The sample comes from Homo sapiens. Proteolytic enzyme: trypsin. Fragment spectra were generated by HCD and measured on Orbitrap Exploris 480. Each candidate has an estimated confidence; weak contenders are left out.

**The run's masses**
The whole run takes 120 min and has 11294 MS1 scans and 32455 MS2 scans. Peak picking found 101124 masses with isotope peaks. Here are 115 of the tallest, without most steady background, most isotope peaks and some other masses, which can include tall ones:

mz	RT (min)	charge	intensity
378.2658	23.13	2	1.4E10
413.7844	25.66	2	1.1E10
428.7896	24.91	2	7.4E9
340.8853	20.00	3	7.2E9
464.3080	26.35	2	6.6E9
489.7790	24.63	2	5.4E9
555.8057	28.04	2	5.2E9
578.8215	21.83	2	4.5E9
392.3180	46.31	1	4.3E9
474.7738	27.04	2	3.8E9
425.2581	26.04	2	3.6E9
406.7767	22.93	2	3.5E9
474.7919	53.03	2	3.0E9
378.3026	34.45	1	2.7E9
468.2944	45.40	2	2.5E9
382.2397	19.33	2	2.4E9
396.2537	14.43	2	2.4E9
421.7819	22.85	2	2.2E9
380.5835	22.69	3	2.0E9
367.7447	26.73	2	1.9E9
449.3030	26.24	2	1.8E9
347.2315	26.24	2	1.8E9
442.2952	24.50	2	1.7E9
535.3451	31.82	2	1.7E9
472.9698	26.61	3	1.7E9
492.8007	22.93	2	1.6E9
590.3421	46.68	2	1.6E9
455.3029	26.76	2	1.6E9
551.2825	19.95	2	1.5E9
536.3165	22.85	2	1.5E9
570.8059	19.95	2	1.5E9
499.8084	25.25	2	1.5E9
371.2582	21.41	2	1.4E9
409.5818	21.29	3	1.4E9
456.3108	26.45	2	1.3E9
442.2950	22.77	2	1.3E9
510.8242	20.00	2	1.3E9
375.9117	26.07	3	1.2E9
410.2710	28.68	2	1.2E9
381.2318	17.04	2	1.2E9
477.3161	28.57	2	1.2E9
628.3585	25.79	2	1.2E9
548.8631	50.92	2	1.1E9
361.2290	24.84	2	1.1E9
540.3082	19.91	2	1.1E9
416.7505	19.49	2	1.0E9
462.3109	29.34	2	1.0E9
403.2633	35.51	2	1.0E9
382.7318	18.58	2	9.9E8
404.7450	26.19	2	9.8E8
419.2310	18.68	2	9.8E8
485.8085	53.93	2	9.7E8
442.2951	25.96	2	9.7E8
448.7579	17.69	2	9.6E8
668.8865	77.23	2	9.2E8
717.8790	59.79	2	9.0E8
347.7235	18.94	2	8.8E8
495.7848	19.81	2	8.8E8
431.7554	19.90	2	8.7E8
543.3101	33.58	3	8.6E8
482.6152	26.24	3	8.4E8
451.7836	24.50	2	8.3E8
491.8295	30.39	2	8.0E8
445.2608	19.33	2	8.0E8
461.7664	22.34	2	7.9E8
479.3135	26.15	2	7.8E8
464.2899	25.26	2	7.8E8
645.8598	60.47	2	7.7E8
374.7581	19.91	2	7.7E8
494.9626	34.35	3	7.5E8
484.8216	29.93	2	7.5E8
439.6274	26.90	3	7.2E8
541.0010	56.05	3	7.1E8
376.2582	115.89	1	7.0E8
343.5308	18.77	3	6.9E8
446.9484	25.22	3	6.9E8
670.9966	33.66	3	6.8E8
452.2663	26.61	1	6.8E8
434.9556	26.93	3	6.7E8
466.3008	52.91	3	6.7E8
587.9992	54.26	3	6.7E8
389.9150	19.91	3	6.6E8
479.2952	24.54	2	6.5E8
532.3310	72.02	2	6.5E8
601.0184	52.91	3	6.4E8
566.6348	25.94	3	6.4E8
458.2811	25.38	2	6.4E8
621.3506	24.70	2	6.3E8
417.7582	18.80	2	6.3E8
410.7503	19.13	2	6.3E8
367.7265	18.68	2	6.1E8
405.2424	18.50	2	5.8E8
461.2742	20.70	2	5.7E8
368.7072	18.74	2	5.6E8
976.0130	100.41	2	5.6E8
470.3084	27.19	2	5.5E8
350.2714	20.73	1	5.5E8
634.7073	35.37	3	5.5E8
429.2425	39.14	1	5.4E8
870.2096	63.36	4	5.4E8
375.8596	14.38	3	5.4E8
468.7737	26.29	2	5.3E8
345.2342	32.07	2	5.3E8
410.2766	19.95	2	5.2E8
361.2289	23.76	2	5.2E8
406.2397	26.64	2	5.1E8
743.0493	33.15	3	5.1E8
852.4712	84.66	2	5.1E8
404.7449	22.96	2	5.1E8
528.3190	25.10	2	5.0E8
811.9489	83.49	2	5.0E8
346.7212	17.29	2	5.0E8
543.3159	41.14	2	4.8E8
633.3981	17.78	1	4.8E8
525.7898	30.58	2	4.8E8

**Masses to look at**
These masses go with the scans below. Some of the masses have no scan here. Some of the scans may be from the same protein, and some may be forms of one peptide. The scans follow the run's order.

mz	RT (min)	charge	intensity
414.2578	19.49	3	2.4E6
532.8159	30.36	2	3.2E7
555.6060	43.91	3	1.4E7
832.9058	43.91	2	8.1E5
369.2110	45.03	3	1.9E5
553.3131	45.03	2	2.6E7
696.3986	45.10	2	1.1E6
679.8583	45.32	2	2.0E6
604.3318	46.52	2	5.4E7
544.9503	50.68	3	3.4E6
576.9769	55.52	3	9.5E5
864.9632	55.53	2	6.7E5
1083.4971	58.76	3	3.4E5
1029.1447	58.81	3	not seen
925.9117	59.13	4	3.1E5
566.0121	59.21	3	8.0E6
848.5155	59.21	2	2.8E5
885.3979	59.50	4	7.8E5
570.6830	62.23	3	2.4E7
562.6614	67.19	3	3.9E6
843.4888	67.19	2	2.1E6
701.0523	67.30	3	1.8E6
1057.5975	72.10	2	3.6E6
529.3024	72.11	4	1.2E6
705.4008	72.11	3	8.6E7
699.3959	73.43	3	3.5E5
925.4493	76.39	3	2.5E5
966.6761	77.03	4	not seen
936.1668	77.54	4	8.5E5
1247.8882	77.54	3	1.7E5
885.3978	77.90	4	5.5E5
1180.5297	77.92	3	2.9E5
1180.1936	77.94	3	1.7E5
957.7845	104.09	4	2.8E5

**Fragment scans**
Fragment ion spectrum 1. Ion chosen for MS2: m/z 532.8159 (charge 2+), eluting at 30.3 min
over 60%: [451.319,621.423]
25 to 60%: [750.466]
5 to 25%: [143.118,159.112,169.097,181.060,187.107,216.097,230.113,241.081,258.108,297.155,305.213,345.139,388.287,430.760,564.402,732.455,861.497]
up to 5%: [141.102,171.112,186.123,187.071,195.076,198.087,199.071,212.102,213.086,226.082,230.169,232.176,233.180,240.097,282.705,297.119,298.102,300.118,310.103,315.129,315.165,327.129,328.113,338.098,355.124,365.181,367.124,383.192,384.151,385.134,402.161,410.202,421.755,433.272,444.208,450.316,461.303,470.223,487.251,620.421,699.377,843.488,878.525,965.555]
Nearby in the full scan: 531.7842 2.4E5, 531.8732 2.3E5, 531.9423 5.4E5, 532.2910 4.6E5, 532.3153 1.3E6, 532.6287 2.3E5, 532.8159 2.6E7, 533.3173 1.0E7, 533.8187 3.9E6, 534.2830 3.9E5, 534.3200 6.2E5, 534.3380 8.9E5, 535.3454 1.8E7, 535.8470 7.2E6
First choice: VSQEGLK(tmtpro)
P(correct): 99%
Protein: Apolipoprotein B-100 (APOB, P04114)
Peaks accounted for: 143.118 is internal-GL-CO; 159.112 is a2; 169.097 is b2-H2O; 171.112 is internal-GL; 187.071 is internal-EG; 187.107 is b2; 198.087 is internal-SQ-H2O; 216.097 is internal-SQ; 230.113 is internal-QE-CO; 240.097 is internal-QE-H2O; 258.108 is internal-QE; 297.119 is internal-QEG-H2O; 297.155 is b3-H2O; 305.213 is tag ion; 315.129 is internal-QEG; 315.165 is b3; 327.129 is internal-SQE-H2O; 345.139 is internal-SQE; 402.161 is internal-SQEG; 430.760 is y5-H2O²⁺; 444.208 is b4; 451.319 is y1; 564.402 is y2; 621.423 is y3; 732.455 is y4-H2O; 750.466 is y4; 861.497 is y5-NH3; 878.525 is y5; 965.555 is y6

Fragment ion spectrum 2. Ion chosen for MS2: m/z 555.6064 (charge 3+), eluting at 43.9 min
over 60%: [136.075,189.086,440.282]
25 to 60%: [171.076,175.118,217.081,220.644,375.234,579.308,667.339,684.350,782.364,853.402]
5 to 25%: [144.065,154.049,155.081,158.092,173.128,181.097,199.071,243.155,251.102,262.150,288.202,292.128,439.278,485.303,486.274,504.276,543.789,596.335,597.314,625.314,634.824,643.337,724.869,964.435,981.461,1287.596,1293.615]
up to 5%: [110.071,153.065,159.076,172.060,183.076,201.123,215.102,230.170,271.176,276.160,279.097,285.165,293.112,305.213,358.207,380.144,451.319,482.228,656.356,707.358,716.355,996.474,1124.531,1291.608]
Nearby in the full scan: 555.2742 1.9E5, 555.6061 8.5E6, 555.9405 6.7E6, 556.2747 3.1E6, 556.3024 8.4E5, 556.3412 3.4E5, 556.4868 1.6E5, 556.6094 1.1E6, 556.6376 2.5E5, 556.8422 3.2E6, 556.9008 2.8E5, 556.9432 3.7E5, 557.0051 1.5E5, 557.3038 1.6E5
First choice: (tmtpro)-SEYQADYESLR
P(correct): 99%
Protein: Apolipoprotein B-100 (APOB, P04114)
Peaks accounted for: 136.075 is Y immonium; 158.092 is y1-NH3; 175.118 is y1; 271.176 is y2-NH3; 288.202 is y2; 305.213 is tag ion; 358.207 is y3-NH3; 375.234 is y3; 380.144 is internal-YES; 482.228 is y8-H2O²⁺; 504.276 is y4; 656.356 is a3; 667.339 is y5; 684.350 is b3; 782.364 is y6; 853.402 is y7; 964.435 is y8-NH3; 981.461 is y8

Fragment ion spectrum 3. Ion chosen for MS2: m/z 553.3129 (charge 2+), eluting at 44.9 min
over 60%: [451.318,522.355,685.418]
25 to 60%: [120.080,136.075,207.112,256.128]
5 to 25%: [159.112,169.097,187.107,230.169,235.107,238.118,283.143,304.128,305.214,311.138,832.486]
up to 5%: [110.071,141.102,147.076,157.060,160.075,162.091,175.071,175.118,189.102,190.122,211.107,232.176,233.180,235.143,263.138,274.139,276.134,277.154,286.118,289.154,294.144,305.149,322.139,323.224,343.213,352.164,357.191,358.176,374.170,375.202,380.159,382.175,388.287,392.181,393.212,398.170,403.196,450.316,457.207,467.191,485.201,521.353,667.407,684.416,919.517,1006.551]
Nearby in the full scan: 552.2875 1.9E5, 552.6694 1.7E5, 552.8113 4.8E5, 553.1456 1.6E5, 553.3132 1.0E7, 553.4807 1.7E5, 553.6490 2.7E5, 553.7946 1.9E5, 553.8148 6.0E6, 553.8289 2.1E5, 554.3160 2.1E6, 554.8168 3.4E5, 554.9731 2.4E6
First choice: VSSFYAK(tmtpro)
P(correct): 99%
Protein: Apolipoprotein B-100 (APOB, P04114)
Peaks accounted for: 120.080 is F immonium; 136.075 is Y immonium; 147.076 is internal-SS-CO; 157.060 is internal-SS-H2O; 159.112 is a2; 169.097 is b2-H2O; 175.071 is internal-SS; 187.107 is b2; 207.112 is internal-SF-CO; 235.107 is internal-SF; 256.128 is b3-H2O; 274.139 is b3; 283.143 is internal-FY-CO; 304.128 is internal-SSF-H2O; 305.214 is tag ion; 311.138 is internal-FY; 322.139 is internal-SSF; 380.159 is internal-SFY-H2O; 382.175 is internal-FYA; 398.170 is internal-SFY; 403.196 is b4-H2O; 451.318 is y1; 485.201 is internal-SSFY; 522.355 is y2; 667.407 is y3-H2O; 685.418 is y3; 832.486 is y4; 919.517 is y5; 1006.551 is y6

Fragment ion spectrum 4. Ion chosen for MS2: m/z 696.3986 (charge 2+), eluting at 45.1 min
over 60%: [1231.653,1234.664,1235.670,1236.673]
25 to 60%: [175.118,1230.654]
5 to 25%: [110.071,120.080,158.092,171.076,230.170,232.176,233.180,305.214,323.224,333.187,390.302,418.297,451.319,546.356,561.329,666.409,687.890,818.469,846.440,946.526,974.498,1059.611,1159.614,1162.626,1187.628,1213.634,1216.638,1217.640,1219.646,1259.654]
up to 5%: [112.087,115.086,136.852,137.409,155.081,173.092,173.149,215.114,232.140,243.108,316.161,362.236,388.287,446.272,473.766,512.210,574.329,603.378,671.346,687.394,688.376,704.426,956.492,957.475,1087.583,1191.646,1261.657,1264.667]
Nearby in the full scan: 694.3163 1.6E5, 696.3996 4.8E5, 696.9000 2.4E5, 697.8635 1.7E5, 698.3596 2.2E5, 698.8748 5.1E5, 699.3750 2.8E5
First choice: (tmtpro)-LQGTNQITGR
P(correct): 99%
Protein: Apolipoprotein B-100 (APOB, P04114)
Peaks accounted for: 112.087 is R-NH3 immonium; 158.092 is y1-NH3; 175.118 is y1; 215.114 is y2-NH3; 232.140 is y2; 305.214 is tag ion; 316.161 is y3-NH3; 333.187 is y3; 390.302 is a1; 418.297 is b1; 446.272 is y4; 546.356 is b2; 574.329 is y5; 603.378 is b3; 671.346 is y6-NH3; 687.394 is precursor-H2O²⁺; 687.890 is precursor-NH3²⁺; 688.376 is y6; 704.426 is b4; 818.469 is b5; 846.440 is y8; 946.526 is b6; 956.492 is y9-H2O; 957.475 is y9-NH3; 974.498 is y9; 1059.611 is b7

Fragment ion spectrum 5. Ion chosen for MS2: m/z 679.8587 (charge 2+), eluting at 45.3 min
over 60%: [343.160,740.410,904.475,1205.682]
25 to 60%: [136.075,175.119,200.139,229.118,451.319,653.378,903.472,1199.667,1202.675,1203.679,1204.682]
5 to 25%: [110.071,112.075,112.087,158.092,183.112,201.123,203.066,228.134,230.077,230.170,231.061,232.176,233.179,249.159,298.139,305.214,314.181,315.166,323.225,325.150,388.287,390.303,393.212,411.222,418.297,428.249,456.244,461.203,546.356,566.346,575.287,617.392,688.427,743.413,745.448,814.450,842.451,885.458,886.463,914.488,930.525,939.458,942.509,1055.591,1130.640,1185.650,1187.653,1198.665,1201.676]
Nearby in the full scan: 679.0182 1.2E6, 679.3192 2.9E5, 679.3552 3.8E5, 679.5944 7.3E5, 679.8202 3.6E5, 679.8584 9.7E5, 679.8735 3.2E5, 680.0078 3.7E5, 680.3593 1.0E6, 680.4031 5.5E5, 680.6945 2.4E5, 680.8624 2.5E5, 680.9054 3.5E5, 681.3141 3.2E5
First choice: LDNIYSSDK(tmtpro)
P(correct): 99%
Protein: Apolipoprotein B-100 (APOB, P04114)
Peaks accounted for: 136.075 is Y immonium; 201.123 is a2; 229.118 is b2; 305.214 is tag ion; 315.166 is a3; 325.150 is b3-H2O; 343.160 is b3; 428.249 is a4; 451.319 is y1; 456.244 is b4; 566.346 is y2; 653.378 is y3; 740.410 is y4; 885.458 is y5-H2O; 903.472 is y5

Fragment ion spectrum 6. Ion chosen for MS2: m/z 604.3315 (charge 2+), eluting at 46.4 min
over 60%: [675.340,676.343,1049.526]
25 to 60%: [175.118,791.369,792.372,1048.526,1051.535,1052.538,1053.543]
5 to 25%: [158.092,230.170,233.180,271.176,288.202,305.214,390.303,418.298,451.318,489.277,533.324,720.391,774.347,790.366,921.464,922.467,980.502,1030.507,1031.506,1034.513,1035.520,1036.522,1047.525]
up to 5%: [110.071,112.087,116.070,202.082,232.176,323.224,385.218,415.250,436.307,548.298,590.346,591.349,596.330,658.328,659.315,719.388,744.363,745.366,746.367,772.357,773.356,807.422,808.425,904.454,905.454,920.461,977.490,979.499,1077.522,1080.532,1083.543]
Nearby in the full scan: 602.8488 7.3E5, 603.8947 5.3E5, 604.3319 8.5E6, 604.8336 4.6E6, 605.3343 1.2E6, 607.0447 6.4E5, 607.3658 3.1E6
First choice: (tmtpro)-LN(deam)GESNLR
P(correct): 99%
Protein: Apolipoprotein B-100 (APOB, P04114)
Peaks accounted for: 112.087 is R-NH3 immonium; 158.092 is y1-NH3; 175.118 is y1; 271.176 is y2-NH3; 288.202 is y2; 305.214 is tag ion; 385.218 is y3-NH3; 390.303 is a1; 418.298 is b1; 489.277 is y4; 533.324 is b2; 590.346 is b3; 675.340 is y6; 719.388 is b4; 772.357 is y7-H2O; 790.366 is y7; 920.461 is b6

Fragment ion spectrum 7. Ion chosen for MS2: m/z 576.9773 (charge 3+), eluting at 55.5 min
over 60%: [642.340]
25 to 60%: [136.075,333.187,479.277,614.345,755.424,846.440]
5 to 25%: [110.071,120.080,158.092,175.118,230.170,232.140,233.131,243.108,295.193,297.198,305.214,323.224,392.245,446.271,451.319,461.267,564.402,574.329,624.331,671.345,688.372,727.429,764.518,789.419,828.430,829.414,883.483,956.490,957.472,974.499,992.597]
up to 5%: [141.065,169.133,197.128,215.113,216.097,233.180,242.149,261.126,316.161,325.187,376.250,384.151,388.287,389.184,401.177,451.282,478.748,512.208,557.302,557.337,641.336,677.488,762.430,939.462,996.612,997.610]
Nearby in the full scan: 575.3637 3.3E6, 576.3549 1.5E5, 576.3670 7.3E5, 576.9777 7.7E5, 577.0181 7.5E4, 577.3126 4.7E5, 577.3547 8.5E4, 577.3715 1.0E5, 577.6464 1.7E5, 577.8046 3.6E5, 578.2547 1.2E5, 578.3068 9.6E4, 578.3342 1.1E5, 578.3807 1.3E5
Against scan 4, this peptide measures about 337.13 Da heavier. Shared peaks include scan 4's y1, y2, y3, y4, y5, y6, y8 and y9. Shifted by that mass: scan 4's b1 to 755.424 (b4 here), b2 to 883.483 (b5 here).
First choice: (tmtpro)-SSYLQGTNQITGR
P(correct): 99%
Protein: Apolipoprotein B-100 (APOB, P04114)
Peaks accounted for: 136.075 is Y immonium; 158.092 is y1-NH3; 175.118 is y1; 215.113 is y2-NH3; 216.097 is internal-TN; 232.140 is y2; 242.149 is internal-LQ; 243.108 is internal-NQ; 305.214 is tag ion; 316.161 is y3-NH3; 333.187 is y3; 392.245 is b1; 401.177 is internal-QGTN; 446.271 is y4; 451.282 is a2; 461.267 is b2-H2O; 478.748 is y9-H2O²⁺; 479.277 is b2; 557.302 is y5-NH3; 574.329 is y5; 614.345 is a3; 624.331 is b3-H2O; 642.340 is b3; 671.345 is y6-NH3; 688.372 is y6; 727.429 is a4; 755.424 is b4; 789.419 is y7; 828.430 is y8-H2O; 829.414 is y8-NH3; 846.440 is y8; 883.483 is b5; 956.490 is y9-H2O; 957.472 is y9-NH3; 974.499 is y9

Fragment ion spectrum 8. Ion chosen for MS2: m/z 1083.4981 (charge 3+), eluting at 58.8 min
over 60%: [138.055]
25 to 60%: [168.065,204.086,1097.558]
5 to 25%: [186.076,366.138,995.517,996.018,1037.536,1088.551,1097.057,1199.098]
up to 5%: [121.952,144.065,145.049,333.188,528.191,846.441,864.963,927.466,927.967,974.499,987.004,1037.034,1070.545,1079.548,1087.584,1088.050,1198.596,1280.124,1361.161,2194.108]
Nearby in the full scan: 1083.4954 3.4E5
First choice: (tmtpro)-FN(HexNAc3Hex4)SSYLQGTNQITGR isolated at M+1
P(correct): 90%
Protein: Apolipoprotein B-100 (APOB, P04114)
Peaks accounted for: 138.055 is oxonium HexNAc fragment; 144.065 is oxonium HexNAc fragment; 168.065 is oxonium HexNAc-2H2O; 186.076 is oxonium HexNAc-H2O; 204.086 is oxonium HexNAc; 333.188 is y3; 366.138 is oxonium HexHexNAc; 528.191 is oxonium Hex2HexNAc; 846.441 is y8; 974.499 is y9; 995.517 is Y0²⁺; 996.018 is Y0²⁺+i; 1070.545 is y10-NH3; 1087.584 is y10; 1097.057 is Y1²⁺; 1097.558 is Y1²⁺+i; 1198.596 is Y2²⁺; 1199.098 is Y2²⁺+i

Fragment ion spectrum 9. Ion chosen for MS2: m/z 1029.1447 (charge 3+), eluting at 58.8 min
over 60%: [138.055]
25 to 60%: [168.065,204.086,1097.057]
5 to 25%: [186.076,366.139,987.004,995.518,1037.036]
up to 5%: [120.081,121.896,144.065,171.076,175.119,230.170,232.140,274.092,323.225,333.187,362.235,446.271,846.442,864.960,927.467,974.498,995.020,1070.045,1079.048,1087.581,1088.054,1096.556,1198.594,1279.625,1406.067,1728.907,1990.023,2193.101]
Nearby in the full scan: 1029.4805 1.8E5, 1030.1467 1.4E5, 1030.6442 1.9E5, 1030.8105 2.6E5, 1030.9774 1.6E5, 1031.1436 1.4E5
First choice: (tmtpro)-FN(HexNAc3Hex3)SSYLQGTNQITGR
P(correct): 90%
Protein: Apolipoprotein B-100 (APOB, P04114)
Peaks accounted for: 120.081 is F immonium; 138.055 is oxonium HexNAc fragment; 144.065 is oxonium HexNAc fragment; 168.065 is oxonium HexNAc-2H2O; 175.119 is y1; 186.076 is oxonium HexNAc-H2O; 204.086 is oxonium HexNAc; 232.140 is y2; 333.187 is y3; 366.139 is oxonium HexHexNAc; 446.271 is y4; 846.442 is y8; 974.498 is y9; 995.518 is Y0²⁺; 1087.581 is y10; 1097.057 is Y1²⁺; 1198.594 is Y2²⁺; 1279.625 is Y3²⁺; 1990.023 is Y0; 2193.101 is Y1

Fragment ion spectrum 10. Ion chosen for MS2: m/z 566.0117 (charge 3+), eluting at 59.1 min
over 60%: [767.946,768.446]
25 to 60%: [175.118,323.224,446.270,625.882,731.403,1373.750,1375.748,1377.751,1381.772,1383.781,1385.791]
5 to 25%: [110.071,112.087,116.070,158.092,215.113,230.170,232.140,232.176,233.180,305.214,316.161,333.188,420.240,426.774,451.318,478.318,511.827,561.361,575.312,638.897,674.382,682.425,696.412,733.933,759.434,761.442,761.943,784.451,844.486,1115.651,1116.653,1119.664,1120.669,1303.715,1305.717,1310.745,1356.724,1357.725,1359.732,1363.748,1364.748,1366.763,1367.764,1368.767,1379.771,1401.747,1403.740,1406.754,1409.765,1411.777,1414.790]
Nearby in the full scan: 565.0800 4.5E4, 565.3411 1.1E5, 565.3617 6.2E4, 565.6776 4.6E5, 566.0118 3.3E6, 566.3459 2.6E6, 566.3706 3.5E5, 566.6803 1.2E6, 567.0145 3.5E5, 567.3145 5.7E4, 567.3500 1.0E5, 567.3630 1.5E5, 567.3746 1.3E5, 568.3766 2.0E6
First choice: (tmtpro)-DK(tmtpro)IGVELTGR
P(correct): 99%
Protein: Apolipoprotein B-100 (APOB, P04114)
Peaks accounted for: 112.087 is R-NH3 immonium; 158.092 is y1-NH3; 175.118 is y1; 215.113 is y2-NH3; 232.140 is y2; 305.214 is tag ion; 316.161 is y3-NH3; 333.188 is y3; 420.240 is b1; 426.774 is b2²⁺; 446.270 is y4; 511.827 is b4²⁺; 561.361 is b5²⁺; 575.312 is y5; 625.882 is b6²⁺; 638.897 is y9²⁺; 674.382 is y6; 682.425 is b7²⁺; 731.403 is y7; 844.486 is y8

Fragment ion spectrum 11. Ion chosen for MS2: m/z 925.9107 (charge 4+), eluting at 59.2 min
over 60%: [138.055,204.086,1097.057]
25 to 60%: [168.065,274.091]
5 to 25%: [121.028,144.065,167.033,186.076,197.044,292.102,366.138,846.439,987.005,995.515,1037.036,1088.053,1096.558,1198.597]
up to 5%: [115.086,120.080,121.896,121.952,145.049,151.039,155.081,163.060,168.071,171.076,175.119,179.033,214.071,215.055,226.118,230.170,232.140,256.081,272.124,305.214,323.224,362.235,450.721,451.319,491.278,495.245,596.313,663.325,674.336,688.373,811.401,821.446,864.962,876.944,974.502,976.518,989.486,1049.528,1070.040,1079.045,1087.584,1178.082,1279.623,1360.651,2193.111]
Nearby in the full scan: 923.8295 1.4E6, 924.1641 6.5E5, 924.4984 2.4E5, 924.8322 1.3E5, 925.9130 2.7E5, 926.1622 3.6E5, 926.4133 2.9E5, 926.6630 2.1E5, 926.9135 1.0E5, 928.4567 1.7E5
First choice: (tmtpro)-FN(HexNAc3Hex5NeuAc1)SSYLQGTNQITGR
P(correct): 90%
Protein: Apolipoprotein B-100 (APOB, P04114)
Peaks accounted for: 120.080 is F immonium; 138.055 is oxonium HexNAc fragment; 144.065 is oxonium HexNAc fragment; 168.065 is oxonium HexNAc-2H2O; 175.119 is y1; 186.076 is oxonium HexNAc-H2O; 204.086 is oxonium HexNAc; 232.140 is y2; 274.091 is oxonium NeuAc-H2O; 292.102 is oxonium NeuAc; 305.214 is tag ion; 366.138 is oxonium HexHexNAc; 688.373 is y6; 846.439 is y8; 974.502 is y9; 995.515 is Y0²⁺; 1087.584 is y10; 1097.057 is Y1²⁺; 1198.597 is Y2²⁺; 1279.623 is Y3²⁺; 1360.651 is Y4²⁺; 2193.111 is Y1

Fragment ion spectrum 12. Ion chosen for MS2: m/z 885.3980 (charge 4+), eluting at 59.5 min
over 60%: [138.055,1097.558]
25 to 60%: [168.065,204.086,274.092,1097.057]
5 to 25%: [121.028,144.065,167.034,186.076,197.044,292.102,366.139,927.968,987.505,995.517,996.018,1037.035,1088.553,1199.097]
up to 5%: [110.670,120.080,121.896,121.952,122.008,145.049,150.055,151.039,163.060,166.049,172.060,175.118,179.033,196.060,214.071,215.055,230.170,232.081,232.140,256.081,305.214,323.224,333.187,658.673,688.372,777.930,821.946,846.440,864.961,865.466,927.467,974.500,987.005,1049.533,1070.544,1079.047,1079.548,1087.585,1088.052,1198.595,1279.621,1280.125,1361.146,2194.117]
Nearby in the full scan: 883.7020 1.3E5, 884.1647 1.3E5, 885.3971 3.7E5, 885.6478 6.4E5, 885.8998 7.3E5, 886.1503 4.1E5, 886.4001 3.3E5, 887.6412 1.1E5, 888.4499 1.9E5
First choice: (tmtpro)-FN(HexNAc3Hex4NeuAc1)SSYLQGTNQITGR
P(correct): 90%
Protein: Apolipoprotein B-100 (APOB, P04114)
Peaks accounted for: 120.080 is F immonium; 138.055 is oxonium HexNAc fragment; 144.065 is oxonium HexNAc fragment; 168.065 is oxonium HexNAc-2H2O; 175.118 is y1; 186.076 is oxonium HexNAc-H2O; 204.086 is oxonium HexNAc; 232.140 is y2; 274.092 is oxonium NeuAc-H2O; 292.102 is oxonium NeuAc; 305.214 is tag ion; 333.187 is y3; 366.139 is oxonium HexHexNAc; 688.372 is y6; 846.440 is y8; 974.500 is y9; 995.517 is Y0²⁺; 996.018 is Y0²⁺+i; 1087.585 is y10; 1097.057 is Y1²⁺; 1097.558 is Y1²⁺+i; 1198.595 is Y2²⁺; 1199.097 is Y2²⁺+i; 1279.621 is Y3²⁺; 1280.125 is Y3²⁺+i

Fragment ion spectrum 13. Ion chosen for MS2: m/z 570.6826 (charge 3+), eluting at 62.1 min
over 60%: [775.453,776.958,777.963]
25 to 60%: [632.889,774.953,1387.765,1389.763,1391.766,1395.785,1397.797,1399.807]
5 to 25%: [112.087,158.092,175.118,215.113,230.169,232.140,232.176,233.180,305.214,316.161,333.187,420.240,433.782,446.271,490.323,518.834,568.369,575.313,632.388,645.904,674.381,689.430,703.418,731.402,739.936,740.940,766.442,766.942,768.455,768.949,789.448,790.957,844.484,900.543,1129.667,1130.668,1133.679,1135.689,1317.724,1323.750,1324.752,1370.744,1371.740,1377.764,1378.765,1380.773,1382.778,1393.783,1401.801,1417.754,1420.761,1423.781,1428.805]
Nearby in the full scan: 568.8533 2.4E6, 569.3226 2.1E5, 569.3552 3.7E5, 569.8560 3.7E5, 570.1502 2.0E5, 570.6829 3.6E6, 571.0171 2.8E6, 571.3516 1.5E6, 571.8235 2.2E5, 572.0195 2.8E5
First choice: none found

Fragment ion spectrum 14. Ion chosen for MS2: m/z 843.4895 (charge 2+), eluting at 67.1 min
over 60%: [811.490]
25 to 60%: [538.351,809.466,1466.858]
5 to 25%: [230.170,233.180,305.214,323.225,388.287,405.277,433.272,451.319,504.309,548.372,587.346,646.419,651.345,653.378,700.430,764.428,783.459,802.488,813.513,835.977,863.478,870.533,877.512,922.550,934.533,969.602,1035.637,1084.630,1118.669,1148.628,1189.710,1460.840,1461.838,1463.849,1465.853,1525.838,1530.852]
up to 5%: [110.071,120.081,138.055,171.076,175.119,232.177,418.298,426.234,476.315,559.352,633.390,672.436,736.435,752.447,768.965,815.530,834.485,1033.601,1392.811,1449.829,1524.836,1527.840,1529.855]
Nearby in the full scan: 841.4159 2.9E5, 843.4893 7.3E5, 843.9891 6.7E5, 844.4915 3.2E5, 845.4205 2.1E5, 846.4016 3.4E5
First choice: (tmtpro)-QAM(ox)ILGVDSK(tmtpro)
P(correct): 99%
Protein: Apolipoprotein B-100 (APOB, P04114)
Peaks accounted for: 305.214 is tag ion; 405.277 is a1; 433.272 is b1; 451.319 is y1; 476.315 is a2; 504.309 is b2; 538.351 is y2; 587.346 is b3-CH4SO; 651.345 is b3; 653.378 is y3; 700.430 is b4-CH4SO; 736.435 is a4; 752.447 is y4; 764.428 is b4; 809.466 is y5; 811.490 is precursor-CH4SO²⁺; 813.513 is b5-CH4SO; 834.485 is precursor-H2O²⁺; 870.533 is b6-CH4SO; 877.512 is b5; 922.550 is y6; 934.533 is b6; 969.602 is b7-CH4SO; 1033.601 is b7; 1035.637 is y7; 1084.630 is b8-CH4SO; 1118.669 is y8-CH4SO; 1148.628 is b8; 1189.710 is y9-CH4SO

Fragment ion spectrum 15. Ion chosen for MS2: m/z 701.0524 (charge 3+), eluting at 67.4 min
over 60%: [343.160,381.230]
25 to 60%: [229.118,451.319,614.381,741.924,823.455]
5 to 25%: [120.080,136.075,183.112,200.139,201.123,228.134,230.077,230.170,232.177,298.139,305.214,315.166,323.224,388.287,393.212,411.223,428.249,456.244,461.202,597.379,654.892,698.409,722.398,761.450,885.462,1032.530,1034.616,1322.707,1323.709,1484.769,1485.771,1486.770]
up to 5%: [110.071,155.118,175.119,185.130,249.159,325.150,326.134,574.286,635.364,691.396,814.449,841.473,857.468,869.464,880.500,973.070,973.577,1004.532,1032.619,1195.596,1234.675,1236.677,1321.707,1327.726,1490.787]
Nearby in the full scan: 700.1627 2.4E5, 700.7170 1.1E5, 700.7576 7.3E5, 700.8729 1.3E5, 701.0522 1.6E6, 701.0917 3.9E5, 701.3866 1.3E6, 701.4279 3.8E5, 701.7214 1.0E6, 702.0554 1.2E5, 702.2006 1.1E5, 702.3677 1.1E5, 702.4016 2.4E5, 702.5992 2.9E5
Compared with scan 5, the neutral mass is about 742.43 Da heavier. Recurring here: scan 5's b2, b3, b4 and y1.
First choice: LDNIYSSDK(tmtpro)FYK(tmtpro)
P(correct): 99%
Protein: Apolipoprotein B-100 (APOB, P04114)
Peaks accounted for: 120.080 is F immonium; 136.075 is Y immonium; 200.139 is internal-NI-CO; 201.123 is a2; 228.134 is internal-NI; 229.118 is b2; 230.077 is internal-DN; 305.214 is tag ion; 315.166 is a3; 325.150 is b3-H2O; 326.134 is b3-NH3; 343.160 is b3; 381.230 is y3²⁺; 428.249 is a4; 451.319 is y1; 456.244 is b4; 597.379 is y4²⁺; 614.381 is y2; 635.364 is internal-SDK(tmtpro); 654.892 is y5²⁺; 698.409 is y6²⁺; 722.398 is internal-SSDK(tmtpro); 741.924 is y7²⁺; 761.450 is y3; 814.449 is y8-H2O²⁺; 823.455 is y8²⁺

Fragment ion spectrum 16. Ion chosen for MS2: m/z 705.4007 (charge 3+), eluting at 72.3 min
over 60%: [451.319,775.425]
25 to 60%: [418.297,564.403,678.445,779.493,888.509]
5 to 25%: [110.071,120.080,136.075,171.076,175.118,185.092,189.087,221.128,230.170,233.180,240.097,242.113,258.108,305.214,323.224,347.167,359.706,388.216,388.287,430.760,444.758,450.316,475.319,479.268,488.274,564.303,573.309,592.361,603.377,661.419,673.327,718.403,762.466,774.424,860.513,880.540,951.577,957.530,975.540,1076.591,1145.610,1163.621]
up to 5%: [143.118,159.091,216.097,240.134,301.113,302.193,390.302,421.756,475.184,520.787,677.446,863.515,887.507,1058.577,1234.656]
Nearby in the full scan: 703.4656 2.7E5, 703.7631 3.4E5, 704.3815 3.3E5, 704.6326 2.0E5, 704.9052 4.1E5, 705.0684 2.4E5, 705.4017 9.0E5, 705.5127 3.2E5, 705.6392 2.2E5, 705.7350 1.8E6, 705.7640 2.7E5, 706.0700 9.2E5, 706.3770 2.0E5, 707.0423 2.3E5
First choice: (tmtpro)-IGQDGISTSATTNLK(tmtpro)
P(correct): 99%
Protein: Apolipoprotein B-100 (APOB, P04114)
Peaks accounted for: 171.076 is internal-ST-H2O; 189.087 is internal-ST; 216.097 is internal-TN; 301.113 is internal-GQD; 305.214 is tag ion; 390.302 is a1; 418.297 is b1; 451.319 is y1; 475.319 is b2; 564.403 is y2; 603.377 is b3; 661.419 is y3-NH3; 678.445 is y3; 718.403 is b4; 762.466 is y4-NH3; 775.425 is b5; 779.493 is y4; 860.513 is a6; 863.515 is y5-NH3; 880.540 is y5; 888.509 is b6; 951.577 is y6; 957.530 is b7-H2O; 975.540 is b7; 1058.577 is b8-H2O; 1076.591 is b8; 1145.610 is b9-H2O; 1163.621 is b9; 1234.656 is b10

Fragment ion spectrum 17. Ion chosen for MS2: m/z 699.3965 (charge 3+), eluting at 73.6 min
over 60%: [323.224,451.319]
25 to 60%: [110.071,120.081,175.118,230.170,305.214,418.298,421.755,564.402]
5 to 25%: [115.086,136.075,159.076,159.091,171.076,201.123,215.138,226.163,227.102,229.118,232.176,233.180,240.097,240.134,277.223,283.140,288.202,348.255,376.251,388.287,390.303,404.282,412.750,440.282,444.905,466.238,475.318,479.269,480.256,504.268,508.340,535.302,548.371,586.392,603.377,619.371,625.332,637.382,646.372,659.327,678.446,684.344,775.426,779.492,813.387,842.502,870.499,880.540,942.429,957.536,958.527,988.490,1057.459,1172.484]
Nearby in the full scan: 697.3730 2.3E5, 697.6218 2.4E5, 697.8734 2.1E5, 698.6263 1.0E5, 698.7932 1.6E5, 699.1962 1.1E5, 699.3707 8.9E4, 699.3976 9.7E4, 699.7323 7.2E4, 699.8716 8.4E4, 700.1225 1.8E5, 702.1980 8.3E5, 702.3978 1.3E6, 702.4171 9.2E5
First choice: (tmtpro)-IGQD(-h2o)GISTSATTNLK(tmtpro)
P(correct): 35%
Alternative assignments: (tmtpro)-IGQDGIS(-h2o)TSATTNLK(tmtpro) - 25%
The doubt is over which residue is modified.
Protein: Apolipoprotein B-100 (APOB, P04114), if the peptide is right
Fragments explained for the leading candidate: 226.163 is y1²⁺; 305.214 is tag ion; 390.303 is a1; 418.298 is b1; 451.319 is y1; 475.318 is b2; 564.402 is y2; 603.377 is b3; 678.446 is y3; 779.492 is y4; 842.502 is a6; 870.499 is b6; 880.540 is y5; 957.536 is b7

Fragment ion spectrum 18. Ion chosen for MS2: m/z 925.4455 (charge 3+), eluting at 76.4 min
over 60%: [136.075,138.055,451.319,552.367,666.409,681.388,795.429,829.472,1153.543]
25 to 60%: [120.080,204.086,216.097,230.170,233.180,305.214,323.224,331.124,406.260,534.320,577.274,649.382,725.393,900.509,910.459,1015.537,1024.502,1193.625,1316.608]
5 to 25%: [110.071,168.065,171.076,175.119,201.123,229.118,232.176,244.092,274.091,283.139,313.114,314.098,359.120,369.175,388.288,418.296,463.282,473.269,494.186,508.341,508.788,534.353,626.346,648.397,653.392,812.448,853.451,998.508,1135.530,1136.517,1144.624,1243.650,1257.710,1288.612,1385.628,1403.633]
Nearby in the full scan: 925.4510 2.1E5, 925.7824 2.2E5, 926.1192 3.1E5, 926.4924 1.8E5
First choice: (tmtpro)-TQFNN(deam)NEYSQDLDAYNTK(tmtpro)
P(correct): 95%
Protein: Apolipoprotein B-100 (APOB, P04114)
Peaks accounted for: 120.080 is F immonium; 136.075 is Y immonium; 201.123 is internal-DL-CO; 216.097 is internal-SQ; 229.118 is internal-DL; 244.092 is internal-NE; 305.214 is tag ion; 313.114 is internal-SQD-H2O; 331.124 is internal-SQD; 359.120 is internal-N(deam)NE; 406.260 is b1; 451.319 is y1; 494.186 is internal-NEYS; 534.320 is b2; 534.353 is y2-H2O; 552.367 is y2; 648.397 is y3-H2O; 649.382 is y3-NH3; 653.392 is a3; 666.409 is y3; 681.388 is b3; 795.429 is b4; 812.448 is y4-NH3; 829.472 is y4; 900.509 is y5; 910.459 is b5; 998.508 is y6-NH3; 1015.537 is y6; 1024.502 is b6; 1135.530 is b7-H2O; 1136.517 is b7-NH3; 1153.543 is b7; 1243.650 is y8; 1288.612 is a8; 1316.608 is b8; 1385.628 is b9-H2O; 1403.633 is b9

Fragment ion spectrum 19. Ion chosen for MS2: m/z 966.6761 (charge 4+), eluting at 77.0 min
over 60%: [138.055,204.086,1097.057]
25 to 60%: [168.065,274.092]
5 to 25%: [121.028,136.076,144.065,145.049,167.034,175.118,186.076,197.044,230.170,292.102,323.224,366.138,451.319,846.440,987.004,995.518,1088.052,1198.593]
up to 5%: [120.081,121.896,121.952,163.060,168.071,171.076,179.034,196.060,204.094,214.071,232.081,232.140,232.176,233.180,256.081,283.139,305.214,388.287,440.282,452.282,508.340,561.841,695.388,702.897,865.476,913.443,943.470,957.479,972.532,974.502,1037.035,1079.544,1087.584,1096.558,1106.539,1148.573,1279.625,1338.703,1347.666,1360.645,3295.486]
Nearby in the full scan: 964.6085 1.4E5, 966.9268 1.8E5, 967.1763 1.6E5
First choice: (tmtpro)-FN(HexNAc3Hex6NeuAc1)SSYLQGTNQITGR isolated at M+1
P(correct): 90%
Protein: Apolipoprotein B-100 (APOB, P04114)
Peaks accounted for: 120.081 is F immonium; 136.076 is Y immonium; 138.055 is oxonium HexNAc fragment; 144.065 is oxonium HexNAc fragment; 168.065 is oxonium HexNAc-2H2O; 175.118 is y1; 186.076 is oxonium HexNAc-H2O; 204.086 is oxonium HexNAc; 232.140 is y2; 274.092 is oxonium NeuAc-H2O; 292.102 is oxonium NeuAc; 305.214 is tag ion; 366.138 is oxonium HexHexNAc; 452.282 is b1; 846.440 is y8; 957.479 is y9-NH3; 974.502 is y9; 995.518 is Y0²⁺; 1087.584 is y10; 1097.057 is Y1²⁺; 1198.593 is Y2²⁺; 1279.625 is Y3²⁺; 1360.645 is Y4²⁺

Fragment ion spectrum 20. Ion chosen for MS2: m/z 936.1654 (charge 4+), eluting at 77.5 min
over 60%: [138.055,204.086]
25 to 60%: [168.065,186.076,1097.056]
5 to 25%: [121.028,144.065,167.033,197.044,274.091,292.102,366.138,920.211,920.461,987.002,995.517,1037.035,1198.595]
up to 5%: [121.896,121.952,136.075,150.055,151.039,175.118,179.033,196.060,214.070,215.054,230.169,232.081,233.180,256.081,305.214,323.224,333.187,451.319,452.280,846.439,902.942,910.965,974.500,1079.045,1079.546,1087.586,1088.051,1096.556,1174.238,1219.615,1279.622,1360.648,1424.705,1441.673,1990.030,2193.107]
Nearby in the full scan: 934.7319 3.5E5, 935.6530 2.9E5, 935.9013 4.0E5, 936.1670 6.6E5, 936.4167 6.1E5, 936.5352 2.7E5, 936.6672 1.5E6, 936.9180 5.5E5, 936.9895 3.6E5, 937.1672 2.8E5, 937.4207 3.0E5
First choice: (tmtpro)-FN(HexNAc4Hex4NeuAc1)SSYLQGTNQITGR
P(correct): 90%
Protein: Apolipoprotein B-100 (APOB, P04114)
Peaks accounted for: 136.075 is Y immonium; 138.055 is oxonium HexNAc fragment; 144.065 is oxonium HexNAc fragment; 168.065 is oxonium HexNAc-2H2O; 175.118 is y1; 186.076 is oxonium HexNAc-H2O; 204.086 is oxonium HexNAc; 274.091 is oxonium NeuAc-H2O; 292.102 is oxonium NeuAc; 305.214 is tag ion; 333.187 is y3; 366.138 is oxonium HexHexNAc; 452.280 is b1; 846.439 is y8; 974.500 is y9; 995.517 is Y0²⁺; 1087.586 is y10; 1097.056 is Y1²⁺; 1198.595 is Y2²⁺; 1279.622 is Y3²⁺; 1360.648 is Y4²⁺; 1424.705 is y13; 1441.673 is Y5²⁺; 1990.030 is Y0; 2193.107 is Y1

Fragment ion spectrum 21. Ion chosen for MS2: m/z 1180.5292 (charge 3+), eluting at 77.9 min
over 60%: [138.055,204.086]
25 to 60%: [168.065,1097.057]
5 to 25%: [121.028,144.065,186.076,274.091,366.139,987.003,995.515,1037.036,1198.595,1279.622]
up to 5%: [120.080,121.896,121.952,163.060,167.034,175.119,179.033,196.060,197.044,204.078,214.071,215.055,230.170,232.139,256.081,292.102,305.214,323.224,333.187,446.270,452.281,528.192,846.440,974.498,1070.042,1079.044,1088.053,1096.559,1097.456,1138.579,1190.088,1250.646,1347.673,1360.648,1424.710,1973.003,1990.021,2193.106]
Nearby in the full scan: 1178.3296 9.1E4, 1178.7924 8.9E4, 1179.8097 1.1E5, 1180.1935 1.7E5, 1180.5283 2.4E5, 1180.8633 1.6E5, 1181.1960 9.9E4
First choice: (tmtpro)-FN(HexNAc3Hex4NeuAc1)SSYLQGTNQITGR isolated at M+1
P(correct): 90%
Protein: Apolipoprotein B-100 (APOB, P04114)
Peaks accounted for: 120.080 is F immonium; 138.055 is oxonium HexNAc fragment; 144.065 is oxonium HexNAc fragment; 168.065 is oxonium HexNAc-2H2O; 175.119 is y1; 186.076 is oxonium HexNAc-H2O; 204.086 is oxonium HexNAc; 232.139 is y2; 274.091 is oxonium NeuAc-H2O; 292.102 is oxonium NeuAc; 305.214 is tag ion; 333.187 is y3; 366.139 is oxonium HexHexNAc; 446.270 is y4; 452.281 is b1; 528.192 is oxonium Hex2HexNAc; 846.440 is y8; 974.498 is y9; 995.515 is Y0²⁺; 1097.057 is Y1²⁺; 1198.595 is Y2²⁺; 1250.646 is y11; 1279.622 is Y3²⁺; 1360.648 is Y4²⁺; 1424.710 is y13; 1990.021 is Y0; 2193.106 is Y1

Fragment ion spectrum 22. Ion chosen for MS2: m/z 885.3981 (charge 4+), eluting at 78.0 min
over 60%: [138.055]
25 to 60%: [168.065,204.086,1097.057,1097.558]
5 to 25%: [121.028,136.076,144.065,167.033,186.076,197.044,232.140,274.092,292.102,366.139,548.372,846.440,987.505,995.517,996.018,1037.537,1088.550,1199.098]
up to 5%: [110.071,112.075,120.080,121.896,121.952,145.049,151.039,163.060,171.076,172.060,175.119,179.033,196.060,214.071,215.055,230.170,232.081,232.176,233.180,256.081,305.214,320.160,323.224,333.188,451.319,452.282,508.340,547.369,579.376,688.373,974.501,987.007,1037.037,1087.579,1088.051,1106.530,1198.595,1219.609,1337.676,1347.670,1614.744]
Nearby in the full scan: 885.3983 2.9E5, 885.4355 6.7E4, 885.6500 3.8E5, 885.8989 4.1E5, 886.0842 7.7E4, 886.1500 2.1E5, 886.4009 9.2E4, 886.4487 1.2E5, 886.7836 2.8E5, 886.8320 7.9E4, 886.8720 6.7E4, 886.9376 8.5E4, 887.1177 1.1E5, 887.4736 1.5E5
First choice: (tmtpro)-FN(HexNAc3Hex4NeuAc1)SSYLQGTNQITGR
P(correct): 90%
Protein: Apolipoprotein B-100 (APOB, P04114)
Peaks accounted for: 120.080 is F immonium; 136.076 is Y immonium; 138.055 is oxonium HexNAc fragment; 144.065 is oxonium HexNAc fragment; 168.065 is oxonium HexNAc-2H2O; 175.119 is y1; 186.076 is oxonium HexNAc-H2O; 204.086 is oxonium HexNAc; 232.140 is y2; 274.092 is oxonium NeuAc-H2O; 292.102 is oxonium NeuAc; 305.214 is tag ion; 333.188 is y3; 366.139 is oxonium HexHexNAc; 452.282 is b1; 688.373 is y6; 846.440 is y8; 974.501 is y9; 995.517 is Y0²⁺; 996.018 is Y0²⁺+i; 1087.579 is y10; 1097.057 is Y1²⁺; 1097.558 is Y1²⁺+i; 1198.595 is Y2²⁺; 1199.098 is Y2²⁺+i; 1337.676 is y12

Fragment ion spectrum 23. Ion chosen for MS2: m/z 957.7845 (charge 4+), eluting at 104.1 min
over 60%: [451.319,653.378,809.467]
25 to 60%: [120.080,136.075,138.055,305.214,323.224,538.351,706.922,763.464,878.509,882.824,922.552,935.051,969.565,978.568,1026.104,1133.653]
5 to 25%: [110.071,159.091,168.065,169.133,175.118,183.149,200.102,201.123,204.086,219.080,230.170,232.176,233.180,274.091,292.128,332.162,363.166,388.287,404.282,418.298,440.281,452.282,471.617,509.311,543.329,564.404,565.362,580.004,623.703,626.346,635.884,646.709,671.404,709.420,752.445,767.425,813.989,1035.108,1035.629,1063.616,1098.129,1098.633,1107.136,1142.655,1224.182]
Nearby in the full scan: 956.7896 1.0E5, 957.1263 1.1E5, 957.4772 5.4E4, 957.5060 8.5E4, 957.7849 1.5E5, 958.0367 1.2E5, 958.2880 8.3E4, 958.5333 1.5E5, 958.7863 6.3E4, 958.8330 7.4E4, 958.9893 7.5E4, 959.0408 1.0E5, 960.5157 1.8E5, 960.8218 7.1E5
First choice: unidentified

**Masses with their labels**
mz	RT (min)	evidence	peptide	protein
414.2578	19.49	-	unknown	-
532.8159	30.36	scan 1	VSQEGLK(tmtpro)	APOB
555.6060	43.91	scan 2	(tmtpro)-SEYQADYESLR	APOB
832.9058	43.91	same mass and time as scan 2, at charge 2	(tmtpro)-SEYQADYESLR	APOB
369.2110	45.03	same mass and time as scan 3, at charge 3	VSSFYAK(tmtpro)	APOB
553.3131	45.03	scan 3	VSSFYAK(tmtpro)	APOB
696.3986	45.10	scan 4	(tmtpro)-LQGTNQITGR	APOB
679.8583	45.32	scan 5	LDNIYSSDK(tmtpro)	APOB
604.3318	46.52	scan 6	(tmtpro)-LN(deam)GESNLR	APOB
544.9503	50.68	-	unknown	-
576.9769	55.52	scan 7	(tmtpro)-SSYLQGTNQITGR	APOB
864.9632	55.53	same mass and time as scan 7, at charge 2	(tmtpro)-SSYLQGTNQITGR	APOB
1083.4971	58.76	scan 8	(tmtpro)-FN(HexNAc3Hex4)SSYLQGTNQITGR isolated at M+1	APOB
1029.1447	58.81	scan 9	(tmtpro)-FN(HexNAc3Hex3)SSYLQGTNQITGR	APOB
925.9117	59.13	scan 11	(tmtpro)-FN(HexNAc3Hex5NeuAc1)SSYLQGTNQITGR	APOB
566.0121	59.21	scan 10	(tmtpro)-DK(tmtpro)IGVELTGR	APOB
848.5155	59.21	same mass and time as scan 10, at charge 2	(tmtpro)-DK(tmtpro)IGVELTGR	APOB
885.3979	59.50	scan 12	(tmtpro)-FN(HexNAc3Hex4NeuAc1)SSYLQGTNQITGR	APOB
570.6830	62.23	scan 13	unknown	-
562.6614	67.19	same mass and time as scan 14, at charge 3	(tmtpro)-QAM(ox)ILGVDSK(tmtpro)	APOB
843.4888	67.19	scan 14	(tmtpro)-QAM(ox)ILGVDSK(tmtpro)	APOB
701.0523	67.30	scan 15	LDNIYSSDK(tmtpro)FYK(tmtpro)	APOB
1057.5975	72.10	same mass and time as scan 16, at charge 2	(tmtpro)-IGQDGISTSATTNLK(tmtpro)	APOB
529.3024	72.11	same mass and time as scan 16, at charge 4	(tmtpro)-IGQDGISTSATTNLK(tmtpro)	APOB
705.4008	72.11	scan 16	(tmtpro)-IGQDGISTSATTNLK(tmtpro)	APOB
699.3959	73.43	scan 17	(tmtpro)-IGQD(-h2o)GISTSATTNLK(tmtpro) (only a guess)	APOB, if the peptide is right
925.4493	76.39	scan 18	(tmtpro)-TQFNN(deam)NEYSQDLDAYNTK(tmtpro)	APOB
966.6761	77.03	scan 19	(tmtpro)-FN(HexNAc3Hex6NeuAc1)SSYLQGTNQITGR isolated at M+1	APOB
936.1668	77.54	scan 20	(tmtpro)-FN(HexNAc4Hex4NeuAc1)SSYLQGTNQITGR	APOB
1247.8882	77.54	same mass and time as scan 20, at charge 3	(tmtpro)-FN(HexNAc4Hex4NeuAc1)SSYLQGTNQITGR	APOB
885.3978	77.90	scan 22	(tmtpro)-FN(HexNAc3Hex4NeuAc1)SSYLQGTNQITGR	APOB
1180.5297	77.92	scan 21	(tmtpro)-FN(HexNAc3Hex4NeuAc1)SSYLQGTNQITGR isolated at M+1	APOB
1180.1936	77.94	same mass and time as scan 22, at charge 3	(tmtpro)-FN(HexNAc3Hex4NeuAc1)SSYLQGTNQITGR	APOB
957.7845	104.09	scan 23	unknown	-

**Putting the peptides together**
- Scans 1, 2, 3, 4, 5, 6, 7, 8, 9, 10, 11, 12, 14, 15, 16, 18, 19, 20, 21 and 22: 13 peptides of Apolipoprotein B-100 (APOB, P04114). These scans cover residues 1492-1498, 1514-1536, 1600-1610, 1647-1661, 1715-1724, 1731-1737, 1770-1781 and 1985-2012 of its 4563 residues. Scan 17 may belong here too.